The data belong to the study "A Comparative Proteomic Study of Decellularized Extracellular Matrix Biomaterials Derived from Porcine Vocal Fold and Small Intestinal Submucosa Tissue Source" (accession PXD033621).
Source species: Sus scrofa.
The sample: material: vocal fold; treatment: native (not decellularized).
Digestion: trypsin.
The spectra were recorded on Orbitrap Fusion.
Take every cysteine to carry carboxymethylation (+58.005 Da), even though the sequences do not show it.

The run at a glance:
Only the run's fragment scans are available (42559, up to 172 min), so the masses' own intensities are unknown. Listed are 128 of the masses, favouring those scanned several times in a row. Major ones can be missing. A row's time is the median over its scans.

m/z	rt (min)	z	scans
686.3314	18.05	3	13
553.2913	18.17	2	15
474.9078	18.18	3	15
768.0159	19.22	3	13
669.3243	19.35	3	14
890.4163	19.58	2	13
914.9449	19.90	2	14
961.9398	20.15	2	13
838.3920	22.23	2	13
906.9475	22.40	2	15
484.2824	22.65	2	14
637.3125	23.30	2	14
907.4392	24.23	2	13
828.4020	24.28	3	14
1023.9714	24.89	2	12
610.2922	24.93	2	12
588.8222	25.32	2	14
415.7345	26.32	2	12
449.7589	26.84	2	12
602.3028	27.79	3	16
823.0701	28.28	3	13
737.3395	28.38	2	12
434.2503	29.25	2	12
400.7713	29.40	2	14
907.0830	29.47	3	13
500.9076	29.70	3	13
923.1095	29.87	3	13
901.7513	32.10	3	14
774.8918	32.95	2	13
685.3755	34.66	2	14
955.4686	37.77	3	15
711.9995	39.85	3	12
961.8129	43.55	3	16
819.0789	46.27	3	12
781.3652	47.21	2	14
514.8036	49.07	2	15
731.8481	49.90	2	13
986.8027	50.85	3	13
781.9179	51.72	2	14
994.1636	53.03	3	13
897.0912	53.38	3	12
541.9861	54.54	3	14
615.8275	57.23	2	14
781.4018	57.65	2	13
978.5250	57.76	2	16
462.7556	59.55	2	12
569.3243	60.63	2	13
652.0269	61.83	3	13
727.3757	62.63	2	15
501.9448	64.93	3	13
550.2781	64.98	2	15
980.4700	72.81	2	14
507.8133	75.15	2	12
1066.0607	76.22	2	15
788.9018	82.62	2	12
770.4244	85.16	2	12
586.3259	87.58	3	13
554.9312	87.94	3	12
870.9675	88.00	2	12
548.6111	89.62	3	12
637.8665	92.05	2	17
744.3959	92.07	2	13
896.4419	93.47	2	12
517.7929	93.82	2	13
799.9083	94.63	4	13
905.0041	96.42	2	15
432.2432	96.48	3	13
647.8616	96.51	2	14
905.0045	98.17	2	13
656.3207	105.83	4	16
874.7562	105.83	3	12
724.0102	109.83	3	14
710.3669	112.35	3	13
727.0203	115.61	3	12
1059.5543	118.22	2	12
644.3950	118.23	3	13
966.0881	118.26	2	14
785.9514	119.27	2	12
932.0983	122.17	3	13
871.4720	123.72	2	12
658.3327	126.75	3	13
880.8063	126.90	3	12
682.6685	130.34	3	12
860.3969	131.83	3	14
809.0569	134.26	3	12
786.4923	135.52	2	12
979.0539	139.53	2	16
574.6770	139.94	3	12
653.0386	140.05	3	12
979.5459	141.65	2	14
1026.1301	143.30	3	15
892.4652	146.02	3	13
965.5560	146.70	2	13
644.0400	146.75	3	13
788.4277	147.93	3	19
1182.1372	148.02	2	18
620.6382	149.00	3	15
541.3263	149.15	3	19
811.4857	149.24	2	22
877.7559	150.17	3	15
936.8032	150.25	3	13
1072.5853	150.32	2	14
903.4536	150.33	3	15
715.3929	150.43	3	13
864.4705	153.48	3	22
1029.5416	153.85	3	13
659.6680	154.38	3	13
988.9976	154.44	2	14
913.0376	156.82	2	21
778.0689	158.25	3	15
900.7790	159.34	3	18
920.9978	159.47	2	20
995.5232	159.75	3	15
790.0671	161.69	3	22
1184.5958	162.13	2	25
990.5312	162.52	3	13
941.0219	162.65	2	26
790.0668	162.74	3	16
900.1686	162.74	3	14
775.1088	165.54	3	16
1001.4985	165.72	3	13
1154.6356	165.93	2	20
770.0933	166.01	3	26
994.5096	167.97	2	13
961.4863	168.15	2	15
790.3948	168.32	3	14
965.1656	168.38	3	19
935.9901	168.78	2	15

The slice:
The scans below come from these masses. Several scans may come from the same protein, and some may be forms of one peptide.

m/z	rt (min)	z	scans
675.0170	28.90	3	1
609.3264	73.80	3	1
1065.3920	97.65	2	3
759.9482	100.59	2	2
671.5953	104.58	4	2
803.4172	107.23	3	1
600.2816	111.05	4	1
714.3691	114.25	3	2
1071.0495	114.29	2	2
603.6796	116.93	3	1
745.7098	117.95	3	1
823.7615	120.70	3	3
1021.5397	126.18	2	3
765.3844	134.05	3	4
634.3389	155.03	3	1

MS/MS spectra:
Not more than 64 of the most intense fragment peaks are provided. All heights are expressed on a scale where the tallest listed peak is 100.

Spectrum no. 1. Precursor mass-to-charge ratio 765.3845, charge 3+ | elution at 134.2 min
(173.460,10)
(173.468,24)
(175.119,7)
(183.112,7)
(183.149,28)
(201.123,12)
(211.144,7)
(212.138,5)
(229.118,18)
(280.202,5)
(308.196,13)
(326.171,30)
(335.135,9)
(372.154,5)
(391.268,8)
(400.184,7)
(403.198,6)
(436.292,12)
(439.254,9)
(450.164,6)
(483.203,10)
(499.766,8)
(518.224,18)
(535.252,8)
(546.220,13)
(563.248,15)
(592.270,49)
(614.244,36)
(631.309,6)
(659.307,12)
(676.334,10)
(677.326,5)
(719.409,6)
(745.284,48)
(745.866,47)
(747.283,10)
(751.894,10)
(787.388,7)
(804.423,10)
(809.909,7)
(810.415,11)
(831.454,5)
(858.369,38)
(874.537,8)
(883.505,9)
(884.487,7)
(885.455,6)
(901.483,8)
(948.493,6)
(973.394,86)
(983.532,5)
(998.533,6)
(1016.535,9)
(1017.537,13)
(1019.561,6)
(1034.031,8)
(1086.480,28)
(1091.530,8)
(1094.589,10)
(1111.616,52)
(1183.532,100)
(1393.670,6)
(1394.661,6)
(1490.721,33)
Call: LDGNYLKPPIPLDLMMCFR (confidence 0.99)
Ion assignments: [(175.119, "y_1"), (183.149, "int(PI-28)"), (201.123, "a_2"), (211.144, "int(PI)"), (229.118, "b_2"), (308.196, "int(PPI)"), (326.171, "int(PLD)"), (335.135, "int(GNY)"), (400.184, "b_4"), (436.292, "int(LKPP)"), (439.254, "int(IPLD)"), (450.164, "int(DGNY)"), (483.203, "y_3"), (499.766, "b_9^2"), (535.252, "a_5"), (546.220, "b_5-17"), (563.248, "b_5"), (592.270, "y_9^2"), (614.244, "y_4"), (659.307, "b_6-17"), (676.334, "b_6"), (745.284, "y_5"), (745.866, "y_12^2"), (804.423, "b_7"), (809.909, "y_13^2"), (810.415, "y_13^2 M+1"), (858.369, "y_6"), (901.483, "b_8"), (973.394, "y_7"), (998.533, "b_9"), (1086.480, "y_8"), (1094.589, "b_10-17"), (1111.616, "b_10"), (1183.532, "y_9"), (1393.670, "y_11"), (1394.661, "y_11 M+1"), (1490.721, "y_12")]

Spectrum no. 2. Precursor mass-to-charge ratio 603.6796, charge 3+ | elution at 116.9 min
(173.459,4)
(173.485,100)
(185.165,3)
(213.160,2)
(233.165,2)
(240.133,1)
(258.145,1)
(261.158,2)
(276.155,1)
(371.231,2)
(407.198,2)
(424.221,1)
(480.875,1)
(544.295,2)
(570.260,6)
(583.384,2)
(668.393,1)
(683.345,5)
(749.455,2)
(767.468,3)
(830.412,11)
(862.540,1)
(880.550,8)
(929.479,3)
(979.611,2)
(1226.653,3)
Call: VLEKLPSLVFLYMEK (confidence 0.99)
Ion assignments: [(185.165, "a_2"), (213.160, "b_2"), (258.145, "y_2-18"), (276.155, "y_2"), (371.231, "int(LEK)"), (407.198, "y_3"), (424.221, "int(FLY)"), (570.260, "y_4"), (583.384, "b_5"), (683.345, "y_5"), (749.455, "b_7-18"), (767.468, "b_7"), (830.412, "y_6"), (862.540, "b_8-18"), (880.550, "b_8"), (929.479, "y_7"), (979.611, "b_9"), (1226.653, "y_10")]

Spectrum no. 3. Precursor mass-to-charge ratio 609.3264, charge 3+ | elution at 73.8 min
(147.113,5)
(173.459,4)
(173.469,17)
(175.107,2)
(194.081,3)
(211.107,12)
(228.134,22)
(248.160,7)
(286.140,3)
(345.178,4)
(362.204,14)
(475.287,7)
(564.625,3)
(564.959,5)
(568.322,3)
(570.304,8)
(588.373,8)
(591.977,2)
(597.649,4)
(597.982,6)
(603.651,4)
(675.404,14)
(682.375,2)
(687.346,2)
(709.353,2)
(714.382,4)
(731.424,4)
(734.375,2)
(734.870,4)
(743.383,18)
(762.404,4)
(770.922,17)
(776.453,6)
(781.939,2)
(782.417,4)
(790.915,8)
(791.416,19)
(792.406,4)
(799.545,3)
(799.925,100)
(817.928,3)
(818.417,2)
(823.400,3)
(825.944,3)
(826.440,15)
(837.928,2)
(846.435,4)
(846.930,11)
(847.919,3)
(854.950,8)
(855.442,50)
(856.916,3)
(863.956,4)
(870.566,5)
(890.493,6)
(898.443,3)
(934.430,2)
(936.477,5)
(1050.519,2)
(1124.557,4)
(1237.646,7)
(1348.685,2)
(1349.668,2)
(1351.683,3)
Call: no peptide assigned

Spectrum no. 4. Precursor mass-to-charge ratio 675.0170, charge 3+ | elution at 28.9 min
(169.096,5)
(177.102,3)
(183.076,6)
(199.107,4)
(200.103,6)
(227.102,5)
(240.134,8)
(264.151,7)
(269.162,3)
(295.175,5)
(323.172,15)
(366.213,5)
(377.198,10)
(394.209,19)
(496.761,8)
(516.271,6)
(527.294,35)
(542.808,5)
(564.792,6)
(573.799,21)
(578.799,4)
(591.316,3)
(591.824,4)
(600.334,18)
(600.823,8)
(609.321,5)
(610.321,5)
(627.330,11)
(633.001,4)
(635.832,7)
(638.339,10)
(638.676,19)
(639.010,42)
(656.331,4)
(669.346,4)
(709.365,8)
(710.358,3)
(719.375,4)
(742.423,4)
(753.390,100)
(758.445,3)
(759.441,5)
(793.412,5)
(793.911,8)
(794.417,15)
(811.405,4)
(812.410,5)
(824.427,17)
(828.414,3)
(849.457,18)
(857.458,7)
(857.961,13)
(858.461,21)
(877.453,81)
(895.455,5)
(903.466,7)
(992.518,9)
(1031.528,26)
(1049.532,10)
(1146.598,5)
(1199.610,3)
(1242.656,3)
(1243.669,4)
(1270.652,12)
Call: SAPRPEAPAPGPAAPEPPSAR (confidence 0.99)
Ion assignments: [(169.096, "int(AP)"), (199.107, "int(PE-28)"), (227.102, "int(PE)"), (240.134, "int(APA)"), (264.151, "y_5^2"), (323.172, "int(PAPG)"), (377.198, "y_7^2"), (394.209, "int(PGPAA)"), (496.761, "y_10^2"), (516.271, "b_11^2"), (527.294, "y_5"), (564.792, "b_12^2"), (573.799, "y_12^2"), (609.321, "y_13^2"), (635.832, "b_14^2"), (656.331, "y_6"), (669.346, "precursor-17^3"), (709.365, "b_7"), (753.390, "y_7"), (824.427, "y_8"), (849.457, "a_9"), (877.453, "b_9"), (895.455, "y_9"), (992.518, "y_10"), (1031.528, "b_11"), (1049.532, "y_11"), (1146.598, "y_12"), (1199.610, "b_13"), (1242.656, "a_14"), (1243.669, "a_14 M+1"), (1270.652, "b_14")]

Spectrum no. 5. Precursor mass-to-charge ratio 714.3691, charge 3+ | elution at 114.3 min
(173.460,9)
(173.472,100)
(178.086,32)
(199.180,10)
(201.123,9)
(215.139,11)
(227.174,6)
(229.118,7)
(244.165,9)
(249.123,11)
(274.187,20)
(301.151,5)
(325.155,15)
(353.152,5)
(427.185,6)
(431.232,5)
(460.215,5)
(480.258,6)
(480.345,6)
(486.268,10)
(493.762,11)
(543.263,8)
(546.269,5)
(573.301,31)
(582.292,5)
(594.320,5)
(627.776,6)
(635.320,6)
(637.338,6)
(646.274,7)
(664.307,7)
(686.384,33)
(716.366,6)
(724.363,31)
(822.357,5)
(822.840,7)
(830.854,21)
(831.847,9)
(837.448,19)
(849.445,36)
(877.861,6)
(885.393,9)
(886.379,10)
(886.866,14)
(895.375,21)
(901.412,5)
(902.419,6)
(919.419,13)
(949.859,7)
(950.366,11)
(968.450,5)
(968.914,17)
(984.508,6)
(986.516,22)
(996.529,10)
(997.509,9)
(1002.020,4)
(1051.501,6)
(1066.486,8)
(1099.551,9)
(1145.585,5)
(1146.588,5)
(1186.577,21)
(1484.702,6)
Call: LLPSFVSSENAFYLSPDVR (confidence 0.90)
Ion assignments: [(199.180, "a_2"), (227.174, "b_2"), (274.187, "y_2"), (431.232, "int(PSFV)"), (486.268, "y_4"), (573.301, "y_5"), (582.292, "y_10-18^2"), (686.384, "y_6"), (849.445, "y_7"), (1145.585, "b_11"), (1146.588, "b_11 M+1"), (1484.702, "y_13")]

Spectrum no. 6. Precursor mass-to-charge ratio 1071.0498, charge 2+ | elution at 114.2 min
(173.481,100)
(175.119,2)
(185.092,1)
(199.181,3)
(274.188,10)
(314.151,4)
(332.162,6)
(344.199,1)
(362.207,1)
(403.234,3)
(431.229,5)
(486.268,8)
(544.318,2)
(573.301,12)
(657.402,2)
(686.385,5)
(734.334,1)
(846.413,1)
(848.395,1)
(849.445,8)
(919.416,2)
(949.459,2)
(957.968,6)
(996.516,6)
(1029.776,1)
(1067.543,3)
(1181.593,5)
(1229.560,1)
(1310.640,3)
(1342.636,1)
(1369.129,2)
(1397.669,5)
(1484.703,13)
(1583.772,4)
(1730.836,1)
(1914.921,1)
The same neutral mass as scan 5, at another charge and at about the same time. Shared peaks include that scan's y_2, y_4, y_5, y_6, y_7 and y_13.
Call: LLPSFVSSENAFYLSPDVR (confidence 0.99)
Ion assignments: [(175.119, "y_1"), (185.092, "int(PS)"), (199.181, "a_2"), (274.188, "y_2"), (314.151, "int(PSF-18)"), (332.162, "int(PSF)"), (431.229, "int(PSFV)"), (486.268, "y_4"), (573.301, "y_5"), (657.402, "b_6"), (686.385, "y_6"), (734.334, "y_13-17^2"), (849.445, "y_7"), (949.459, "y_17-17^2"), (957.968, "y_17^2"), (996.516, "y_8"), (1067.543, "y_9"), (1181.593, "y_10"), (1310.640, "y_11"), (1397.669, "y_12"), (1484.703, "y_13"), (1583.772, "y_14"), (1730.836, "y_15"), (1914.921, "y_17")]

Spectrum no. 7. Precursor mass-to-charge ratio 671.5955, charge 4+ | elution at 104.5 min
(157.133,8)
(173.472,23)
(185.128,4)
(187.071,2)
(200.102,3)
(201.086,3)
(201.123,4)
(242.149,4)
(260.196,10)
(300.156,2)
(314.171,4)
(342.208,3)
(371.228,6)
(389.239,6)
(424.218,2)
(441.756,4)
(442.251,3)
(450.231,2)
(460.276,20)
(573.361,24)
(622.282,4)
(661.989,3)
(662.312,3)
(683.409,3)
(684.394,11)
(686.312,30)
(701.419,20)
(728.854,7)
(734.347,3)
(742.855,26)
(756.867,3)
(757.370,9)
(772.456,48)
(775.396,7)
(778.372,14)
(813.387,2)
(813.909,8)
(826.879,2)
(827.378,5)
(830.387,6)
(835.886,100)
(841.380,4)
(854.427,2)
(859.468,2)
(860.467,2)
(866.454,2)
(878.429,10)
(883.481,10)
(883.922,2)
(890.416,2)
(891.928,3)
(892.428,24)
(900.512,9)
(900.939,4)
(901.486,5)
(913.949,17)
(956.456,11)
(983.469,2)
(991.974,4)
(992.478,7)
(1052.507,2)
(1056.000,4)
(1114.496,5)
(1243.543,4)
Call: KLEGEASDFHEQIADLQAQIAELK (confidence 0.99)
Ion assignments: [(157.133, "int(IA-28)"), (185.128, "int(IA)"), (187.071, "int(EG)"), (200.102, "int(QA)"), (201.086, "int(EA)"), (242.149, "int(QI)"), (260.196, "y_2"), (300.156, "int(LEG)"), (314.171, "int(IAE)"), (342.208, "y_6-18^2"), (371.228, "b_3"), (389.239, "y_3"), (441.756, "y_8-18^2"), (442.251, "y_8-17^2"), (460.276, "y_4"), (573.361, "y_5"), (622.282, "b_11^2"), (683.409, "y_6-18"), (684.394, "y_6-17"), (686.312, "b_12^2"), (701.419, "y_6"), (734.347, "b_13-17^2"), (742.855, "b_13^2"), (772.456, "y_7"), (778.372, "b_14^2"), (826.879, "b_15-18^2"), (827.378, "b_15-17^2"), (830.387, "b_8"), (835.886, "b_15^2"), (883.481, "y_8-17"), (883.922, "b_16-17^2"), (892.428, "b_16^2"), (900.512, "y_8"), (956.456, "b_17^2"), (983.469, "b_18-17^2"), (991.974, "b_18^2"), (992.478, "b_18^2 M+1"), (1056.000, "b_19^2")]

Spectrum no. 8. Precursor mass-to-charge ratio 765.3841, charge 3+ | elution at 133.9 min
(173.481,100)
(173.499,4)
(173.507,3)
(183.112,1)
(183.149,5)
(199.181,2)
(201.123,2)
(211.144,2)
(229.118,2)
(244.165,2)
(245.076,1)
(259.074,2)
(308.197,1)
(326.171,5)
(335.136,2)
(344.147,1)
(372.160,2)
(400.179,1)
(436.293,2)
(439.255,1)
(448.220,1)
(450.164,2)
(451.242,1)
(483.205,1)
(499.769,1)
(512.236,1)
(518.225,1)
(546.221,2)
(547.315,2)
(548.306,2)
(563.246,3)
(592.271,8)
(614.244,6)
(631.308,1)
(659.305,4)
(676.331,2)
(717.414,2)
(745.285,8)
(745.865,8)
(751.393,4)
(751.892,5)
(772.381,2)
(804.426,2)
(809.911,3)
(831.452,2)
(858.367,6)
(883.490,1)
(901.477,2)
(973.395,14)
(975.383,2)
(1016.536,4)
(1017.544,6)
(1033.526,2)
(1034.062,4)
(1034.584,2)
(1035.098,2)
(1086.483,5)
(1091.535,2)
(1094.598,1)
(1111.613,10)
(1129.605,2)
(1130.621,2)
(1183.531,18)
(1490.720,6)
The same precursor as scan 1 and at about the same time. The peaks in common include that scan's y_6, y_7, y_8, y_9, y_9^2, y_12, y_12^2 and y_13^2.
Call: LDGNYLKPPIPLDLMMCFR (confidence 0.99)
Ion assignments: [(201.123, "a_2"), (229.118, "b_2"), (308.197, "int(PPI)"), (326.171, "int(PLD)"), (335.136, "int(GNY)"), (400.179, "b_4"), (436.293, "int(LKPP)"), (439.255, "int(IPLD)"), (448.220, "int(GNYL)"), (450.164, "int(DGNY)"), (451.242, "b_8^2"), (483.205, "y_3"), (499.769, "b_9^2"), (546.221, "b_5-17"), (563.246, "b_5"), (592.271, "y_9^2"), (614.244, "y_4"), (659.305, "b_6-17"), (676.331, "b_6"), (745.285, "y_5"), (745.865, "y_12^2"), (804.426, "b_7"), (809.911, "y_13^2"), (858.367, "y_6"), (901.477, "b_8"), (973.395, "y_7"), (1033.526, "y_17^2"), (1086.483, "y_8"), (1094.598, "b_10-17"), (1111.613, "b_10"), (1183.531, "y_9"), (1490.720, "y_12")]
Apparently also in the isolation window: EDVFLSVPCILGQNGISDVVK/3 at m/z 764.06, with b_2 245.076, b_3 344.147, y_7 717.414, y_8 831.452, y_10 1016.536

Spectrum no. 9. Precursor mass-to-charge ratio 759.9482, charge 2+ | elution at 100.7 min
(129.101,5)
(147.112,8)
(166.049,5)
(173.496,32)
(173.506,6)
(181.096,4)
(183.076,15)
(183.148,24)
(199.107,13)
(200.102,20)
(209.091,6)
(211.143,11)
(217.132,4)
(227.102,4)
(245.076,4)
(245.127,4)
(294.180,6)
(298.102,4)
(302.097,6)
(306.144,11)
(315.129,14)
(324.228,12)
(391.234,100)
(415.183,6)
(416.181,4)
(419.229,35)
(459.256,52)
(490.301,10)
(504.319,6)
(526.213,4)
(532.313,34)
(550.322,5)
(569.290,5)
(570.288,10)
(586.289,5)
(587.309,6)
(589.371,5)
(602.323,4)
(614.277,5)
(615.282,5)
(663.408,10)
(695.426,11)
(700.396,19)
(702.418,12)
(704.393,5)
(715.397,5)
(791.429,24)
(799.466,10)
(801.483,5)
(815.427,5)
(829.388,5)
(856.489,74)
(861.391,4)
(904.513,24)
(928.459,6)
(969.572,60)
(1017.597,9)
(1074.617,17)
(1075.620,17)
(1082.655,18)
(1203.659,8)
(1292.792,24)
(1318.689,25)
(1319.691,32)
Call: EPPLLLGVLQPNTK (confidence 0.99)
Ion assignments: [(129.101, "y_1-18"), (147.112, "y_1"), (183.148, "int(PL-28)"), (199.107, "a_2"), (209.091, "b_2-18"), (211.143, "int(PL)"), (227.102, "b_2"), (306.144, "b_3-18"), (324.228, "int(PLL)"), (391.234, "y_7-18^2"), (419.229, "b_4-18"), (459.256, "y_4"), (532.313, "b_5-18"), (550.322, "b_5"), (570.288, "y_5-17"), (587.309, "y_5"), (589.371, "y_11-18^2"), (663.408, "b_6"), (695.426, "y_13^2"), (700.396, "y_6"), (702.418, "b_7-18"), (799.466, "y_7"), (801.483, "b_8-18"), (856.489, "y_8"), (969.572, "y_9"), (1082.655, "y_10"), (1292.792, "y_12")]
Apparently also in the isolation window: AQDEGLLSDVVPFK/2 at m/z 759.40, with b_2 200.102, y_2 294.180, b_3 315.129, y_4 490.301, b_6 614.277, y_6 704.393, y_7 791.429, y_8 904.513, y_9 1017.597, y_10 1074.617, y_11 1203.659, y_12 1318.689

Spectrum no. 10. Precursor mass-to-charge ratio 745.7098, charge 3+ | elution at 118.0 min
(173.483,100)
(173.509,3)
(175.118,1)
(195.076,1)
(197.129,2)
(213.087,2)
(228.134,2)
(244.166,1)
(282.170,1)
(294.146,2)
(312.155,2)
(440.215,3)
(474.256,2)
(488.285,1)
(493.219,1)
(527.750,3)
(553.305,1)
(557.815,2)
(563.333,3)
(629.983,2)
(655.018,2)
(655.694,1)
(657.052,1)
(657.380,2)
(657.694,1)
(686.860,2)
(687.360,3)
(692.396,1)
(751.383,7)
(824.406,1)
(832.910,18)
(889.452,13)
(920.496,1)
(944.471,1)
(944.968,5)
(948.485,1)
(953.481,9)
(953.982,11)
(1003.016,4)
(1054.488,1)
Call: ETVQLYEEEVRELEEALR (confidence 0.99)
Ion assignments: [(175.118, "y_1"), (213.087, "b_2-18"), (312.155, "b_3-18"), (440.215, "b_4-18"), (488.285, "y_4"), (557.815, "y_9^2"), (686.860, "y_11^2"), (687.360, "y_11^2 M+1"), (751.383, "y_12^2"), (832.910, "y_13^2"), (889.452, "y_14^2"), (944.471, "y_15-18^2"), (944.968, "y_15-17^2"), (953.481, "y_15^2"), (953.982, "y_15^2 M+1"), (1003.016, "y_16^2")]

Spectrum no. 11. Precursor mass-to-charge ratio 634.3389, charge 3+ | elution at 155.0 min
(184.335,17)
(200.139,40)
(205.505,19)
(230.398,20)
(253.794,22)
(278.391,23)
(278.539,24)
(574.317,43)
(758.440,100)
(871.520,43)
Call: NLLSSWDDVIAIADQLK (confidence 0.60)
Ion assignments: [(200.139, "a_2"), (574.317, "y_5"), (758.440, "y_7"), (871.520, "y_8")]

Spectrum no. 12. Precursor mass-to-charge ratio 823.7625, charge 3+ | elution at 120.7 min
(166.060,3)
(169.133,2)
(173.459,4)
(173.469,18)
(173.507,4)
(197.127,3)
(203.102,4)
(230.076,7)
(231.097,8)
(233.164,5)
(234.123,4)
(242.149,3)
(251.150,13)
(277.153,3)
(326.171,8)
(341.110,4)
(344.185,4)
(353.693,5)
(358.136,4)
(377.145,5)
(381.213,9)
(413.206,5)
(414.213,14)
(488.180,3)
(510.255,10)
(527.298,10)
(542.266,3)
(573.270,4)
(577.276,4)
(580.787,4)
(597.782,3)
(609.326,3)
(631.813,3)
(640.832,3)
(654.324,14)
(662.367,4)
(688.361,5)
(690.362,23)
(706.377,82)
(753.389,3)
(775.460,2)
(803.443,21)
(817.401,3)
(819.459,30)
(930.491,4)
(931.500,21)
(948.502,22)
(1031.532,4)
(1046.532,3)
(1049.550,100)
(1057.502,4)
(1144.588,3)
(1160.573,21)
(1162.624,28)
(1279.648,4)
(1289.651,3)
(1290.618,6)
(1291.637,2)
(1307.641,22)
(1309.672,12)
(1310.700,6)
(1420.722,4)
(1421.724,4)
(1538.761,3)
Call: IHYLYLQN[Deamidated]NFITELPVESFK (confidence 0.95)
Ion assignments: [(169.133, "int(PV-28)"), (197.127, "int(PV)"), (203.102, "int(TE-28)"), (230.076, "int(N[Deamidated]N)"), (231.097, "int(TE)"), (242.149, "int(LQ)"), (251.150, "b_2"), (277.153, "y_2-17"), (326.171, "int(PVE)"), (353.693, "y_6^2"), (358.136, "int(QN[Deamidated]N)"), (377.145, "int(N[Deamidated]NF)"), (381.213, "y_3"), (414.213, "b_3"), (510.255, "y_4"), (527.298, "b_4"), (577.276, "int(HYLY)"), (580.787, "b_9^2"), (609.326, "y_5"), (654.324, "b_10^2"), (662.367, "a_5"), (688.361, "y_6-18"), (690.362, "b_5"), (706.377, "y_6"), (803.443, "b_6"), (817.401, "b_13-17^2"), (819.459, "y_7"), (930.491, "y_8-18"), (931.500, "b_7"), (948.502, "y_8"), (1031.532, "y_9-18"), (1046.532, "b_8"), (1049.550, "y_9"), (1160.573, "b_9"), (1162.624, "y_10"), (1279.648, "a_10"), (1290.618, "b_10-17"), (1307.641, "b_10"), (1420.722, "b_11"), (1421.724, "b_11 M+1"), (1538.761, "y_13")]

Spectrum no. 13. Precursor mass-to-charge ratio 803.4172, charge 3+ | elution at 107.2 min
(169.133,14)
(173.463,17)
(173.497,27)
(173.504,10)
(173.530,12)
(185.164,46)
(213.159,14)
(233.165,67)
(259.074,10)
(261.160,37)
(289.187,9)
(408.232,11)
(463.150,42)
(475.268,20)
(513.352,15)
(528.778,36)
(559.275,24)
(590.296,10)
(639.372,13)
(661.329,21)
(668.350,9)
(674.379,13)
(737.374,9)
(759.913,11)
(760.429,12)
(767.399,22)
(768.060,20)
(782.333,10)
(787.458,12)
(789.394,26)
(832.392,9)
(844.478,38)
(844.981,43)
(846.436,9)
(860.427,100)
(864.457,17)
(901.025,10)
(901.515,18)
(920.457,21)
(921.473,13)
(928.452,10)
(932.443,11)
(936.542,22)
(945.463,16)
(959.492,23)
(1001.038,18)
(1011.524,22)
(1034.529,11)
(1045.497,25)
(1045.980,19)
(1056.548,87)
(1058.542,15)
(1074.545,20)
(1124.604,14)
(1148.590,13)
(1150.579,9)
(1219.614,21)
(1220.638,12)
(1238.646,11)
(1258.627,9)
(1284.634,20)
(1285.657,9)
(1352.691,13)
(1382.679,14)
Call: FLFVDKNFINNPVAQADWAAK (confidence 0.99)
Ion assignments: [(233.165, "a_2"), (261.160, "b_2"), (289.187, "y_3"), (408.232, "b_3"), (475.268, "y_4"), (528.778, "y_10^2"), (590.296, "y_5"), (661.329, "y_6"), (668.350, "b_11-17^2"), (789.394, "y_7"), (846.436, "b_7-18"), (860.427, "y_8"), (864.457, "b_7"), (959.492, "y_9"), (1011.524, "b_8"), (1056.548, "y_10"), (1074.545, "y_19^2"), (1124.604, "b_9"), (1220.638, "b_10-18"), (1238.646, "b_10"), (1284.634, "y_12"), (1352.691, "b_11")]

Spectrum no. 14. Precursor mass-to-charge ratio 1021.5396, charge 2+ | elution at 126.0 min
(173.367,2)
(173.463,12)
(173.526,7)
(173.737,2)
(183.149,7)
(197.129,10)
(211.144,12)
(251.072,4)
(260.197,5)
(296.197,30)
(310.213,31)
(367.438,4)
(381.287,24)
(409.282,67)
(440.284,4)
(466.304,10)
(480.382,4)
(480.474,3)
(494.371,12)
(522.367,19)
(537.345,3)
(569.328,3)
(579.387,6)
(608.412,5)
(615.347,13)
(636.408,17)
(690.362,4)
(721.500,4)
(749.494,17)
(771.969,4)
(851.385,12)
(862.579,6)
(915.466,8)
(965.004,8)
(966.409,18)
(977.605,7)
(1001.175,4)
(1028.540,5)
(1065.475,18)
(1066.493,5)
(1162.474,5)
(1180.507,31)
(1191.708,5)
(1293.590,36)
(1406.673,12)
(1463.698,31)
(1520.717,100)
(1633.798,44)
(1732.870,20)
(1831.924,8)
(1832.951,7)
Call: LPVVIGGLLDVDCSEDVIK (confidence 0.99)
Ion assignments: [(183.149, "a_2"), (197.129, "int(PV)"), (211.144, "b_2"), (260.197, "y_2"), (296.197, "int(PVV)"), (310.213, "b_3"), (381.287, "a_4"), (409.282, "b_4"), (466.304, "int(PVVIG)"), (494.371, "a_5"), (522.367, "b_5"), (579.387, "b_6"), (608.412, "a_7"), (636.408, "b_7"), (690.362, "y_6"), (721.500, "a_8"), (749.494, "b_8"), (851.385, "y_7"), (862.579, "b_9"), (965.004, "y_18^2"), (966.409, "y_8"), (977.605, "b_10"), (1065.475, "y_9"), (1180.507, "y_10"), (1191.708, "b_12"), (1293.590, "y_11"), (1406.673, "y_12"), (1463.698, "y_13"), (1520.717, "y_14"), (1633.798, "y_15"), (1732.870, "y_16"), (1831.924, "y_17")]

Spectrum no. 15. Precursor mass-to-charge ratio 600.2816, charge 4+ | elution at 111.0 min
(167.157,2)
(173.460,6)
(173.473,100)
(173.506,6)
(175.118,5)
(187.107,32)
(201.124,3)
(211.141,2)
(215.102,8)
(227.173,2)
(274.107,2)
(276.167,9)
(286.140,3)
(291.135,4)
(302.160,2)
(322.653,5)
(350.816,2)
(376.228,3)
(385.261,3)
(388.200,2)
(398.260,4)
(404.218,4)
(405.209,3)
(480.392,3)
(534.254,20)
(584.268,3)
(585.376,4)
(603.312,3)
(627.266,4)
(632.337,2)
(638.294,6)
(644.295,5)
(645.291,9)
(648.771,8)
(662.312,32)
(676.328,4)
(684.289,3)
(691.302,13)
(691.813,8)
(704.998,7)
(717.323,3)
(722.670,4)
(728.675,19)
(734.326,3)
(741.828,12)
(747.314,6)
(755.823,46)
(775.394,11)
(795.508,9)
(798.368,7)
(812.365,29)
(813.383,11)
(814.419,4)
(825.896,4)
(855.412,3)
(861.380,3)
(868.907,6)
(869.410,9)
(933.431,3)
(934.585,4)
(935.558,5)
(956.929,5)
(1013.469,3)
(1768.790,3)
Call: DVASLGSQLQDTQELLQEETR and a calcium ion in place of two protons (+37.947 Da), position not fixed by the fragments (confidence 0.90)
Ion assignments: [(175.118, "y_1"), (187.107, "a_2"), (201.124, "int(SL)"), (215.102, "b_2"), (227.173, "int(LL)"), (276.167, "y_2"), (286.140, "b_3"), (322.653, "y_5-18^2"), (388.200, "y_6^2"), (405.209, "y_3"), (534.254, "y_4"), (644.295, "y_5-18"), (645.291, "y_5-17"), (662.312, "y_5"), (691.302, "y_11-18^2"), (755.823, "y_12-17^2"), (775.394, "y_6"), (812.365, "y_13-17^2"), (956.929, "y_16^2"), (1013.469, "y_17^2"), (1768.790, "y_14")]

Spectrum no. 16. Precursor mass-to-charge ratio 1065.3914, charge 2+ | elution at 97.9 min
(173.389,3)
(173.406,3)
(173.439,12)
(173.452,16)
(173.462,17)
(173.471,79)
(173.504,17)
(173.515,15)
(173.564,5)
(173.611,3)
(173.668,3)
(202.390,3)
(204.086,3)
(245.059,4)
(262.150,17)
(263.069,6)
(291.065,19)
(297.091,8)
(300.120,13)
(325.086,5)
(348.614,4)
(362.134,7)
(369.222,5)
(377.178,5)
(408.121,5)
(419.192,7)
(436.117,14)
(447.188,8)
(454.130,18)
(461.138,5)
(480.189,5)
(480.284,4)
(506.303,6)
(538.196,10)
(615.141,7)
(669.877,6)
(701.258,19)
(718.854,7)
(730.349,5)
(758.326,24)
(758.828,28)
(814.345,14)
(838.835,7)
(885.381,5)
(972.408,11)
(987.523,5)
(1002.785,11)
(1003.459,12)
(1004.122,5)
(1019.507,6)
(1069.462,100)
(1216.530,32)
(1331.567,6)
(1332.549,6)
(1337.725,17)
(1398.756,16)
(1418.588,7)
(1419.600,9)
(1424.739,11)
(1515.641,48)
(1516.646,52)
Call: ECYCPSDFPSALYCDSR (confidence 0.99)
Ion assignments: [(262.150, "y_2"), (263.069, "a_2"), (291.065, "b_2"), (297.091, "int(CY-28)"), (300.120, "int(PSD)"), (325.086, "int(CY)"), (377.178, "y_3"), (436.117, "b_3-18"), (447.188, "int(PSDF)"), (454.130, "b_3"), (461.138, "int(CPSD)"), (538.196, "y_4"), (615.141, "b_4"), (701.258, "y_5"), (758.326, "y_13^2"), (758.828, "y_13^2 M+1"), (814.345, "y_6"), (838.835, "y_14^2"), (885.381, "y_7"), (972.408, "y_8"), (1069.462, "y_9"), (1216.530, "y_10"), (1331.567, "y_11"), (1418.588, "y_12"), (1419.600, "y_12 M+1"), (1515.641, "y_13"), (1516.646, "y_13 M+1")]

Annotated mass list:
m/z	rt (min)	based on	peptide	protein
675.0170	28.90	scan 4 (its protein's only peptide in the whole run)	SAPRPEAPAPGPAAPEPPSAR	Synaptopodin 2-like protein (A0A480SCG7) (rests on one peptide)
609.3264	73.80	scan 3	unknown	-
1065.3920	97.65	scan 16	ECYCPSDFPSALYCDSR	PRELP
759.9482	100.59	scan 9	EPPLLLGVLQPNTK	APMAP
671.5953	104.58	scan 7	KLEGEASDFHEQIADLQAQIAELK	Myosin-11 (A0A480PTG0)
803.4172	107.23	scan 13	FLFVDKNFINNPVAQADWAAK	Myosin-11 (A0A480PTG0)
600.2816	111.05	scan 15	DVASLGSQLQDTQELLQEETR, carrying a calcium ion in place of two protons (+37.947 Da) at an undetermined site	Myosin-11 (A0A480PTG0)
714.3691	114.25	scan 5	LLPSFVSSENAFYLSPDVR	Collagen alpha-3(VI) chain (A0A8D2BFA8)
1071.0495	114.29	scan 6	LLPSFVSSENAFYLSPDVR	Collagen alpha-3(VI) chain (A0A8D2BFA8)
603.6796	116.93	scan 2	VLEKLPSLVFLYMEK	PRELP
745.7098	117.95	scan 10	ETVQLYEEEVRELEEALR	IF rod domain-containing protein (A0A8D1IC22)
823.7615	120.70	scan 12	IHYLYLQN[Deamidated]NFITELPVESFK	PRELP
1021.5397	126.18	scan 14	LPVVIGGLLDVDCSEDVIK	CLTC
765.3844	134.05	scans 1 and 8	LDGNYLKPPIPLDLMMCFR	PRELP
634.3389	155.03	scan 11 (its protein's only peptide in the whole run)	NLLSSWDDVIAIADQLK (uncertain)	TBCE, if the peptide is right (rests on one peptide)

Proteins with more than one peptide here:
- Scans 1, 2, 8, 12 and 16: 4 peptides of Proline and arginine rich end leucine rich repeat protein (PRELP, A0A8D0N186). These scans cover residues 118-134, 146-165, 187-201 and 399-417 of its 424 residues.
- Scans 7, 13 and 15: 3 peptides of Myosin-11 (A0A480PTG0). These scans cover residues 13-33, 1066-1089 and 1316-1336 of its 1979 residues.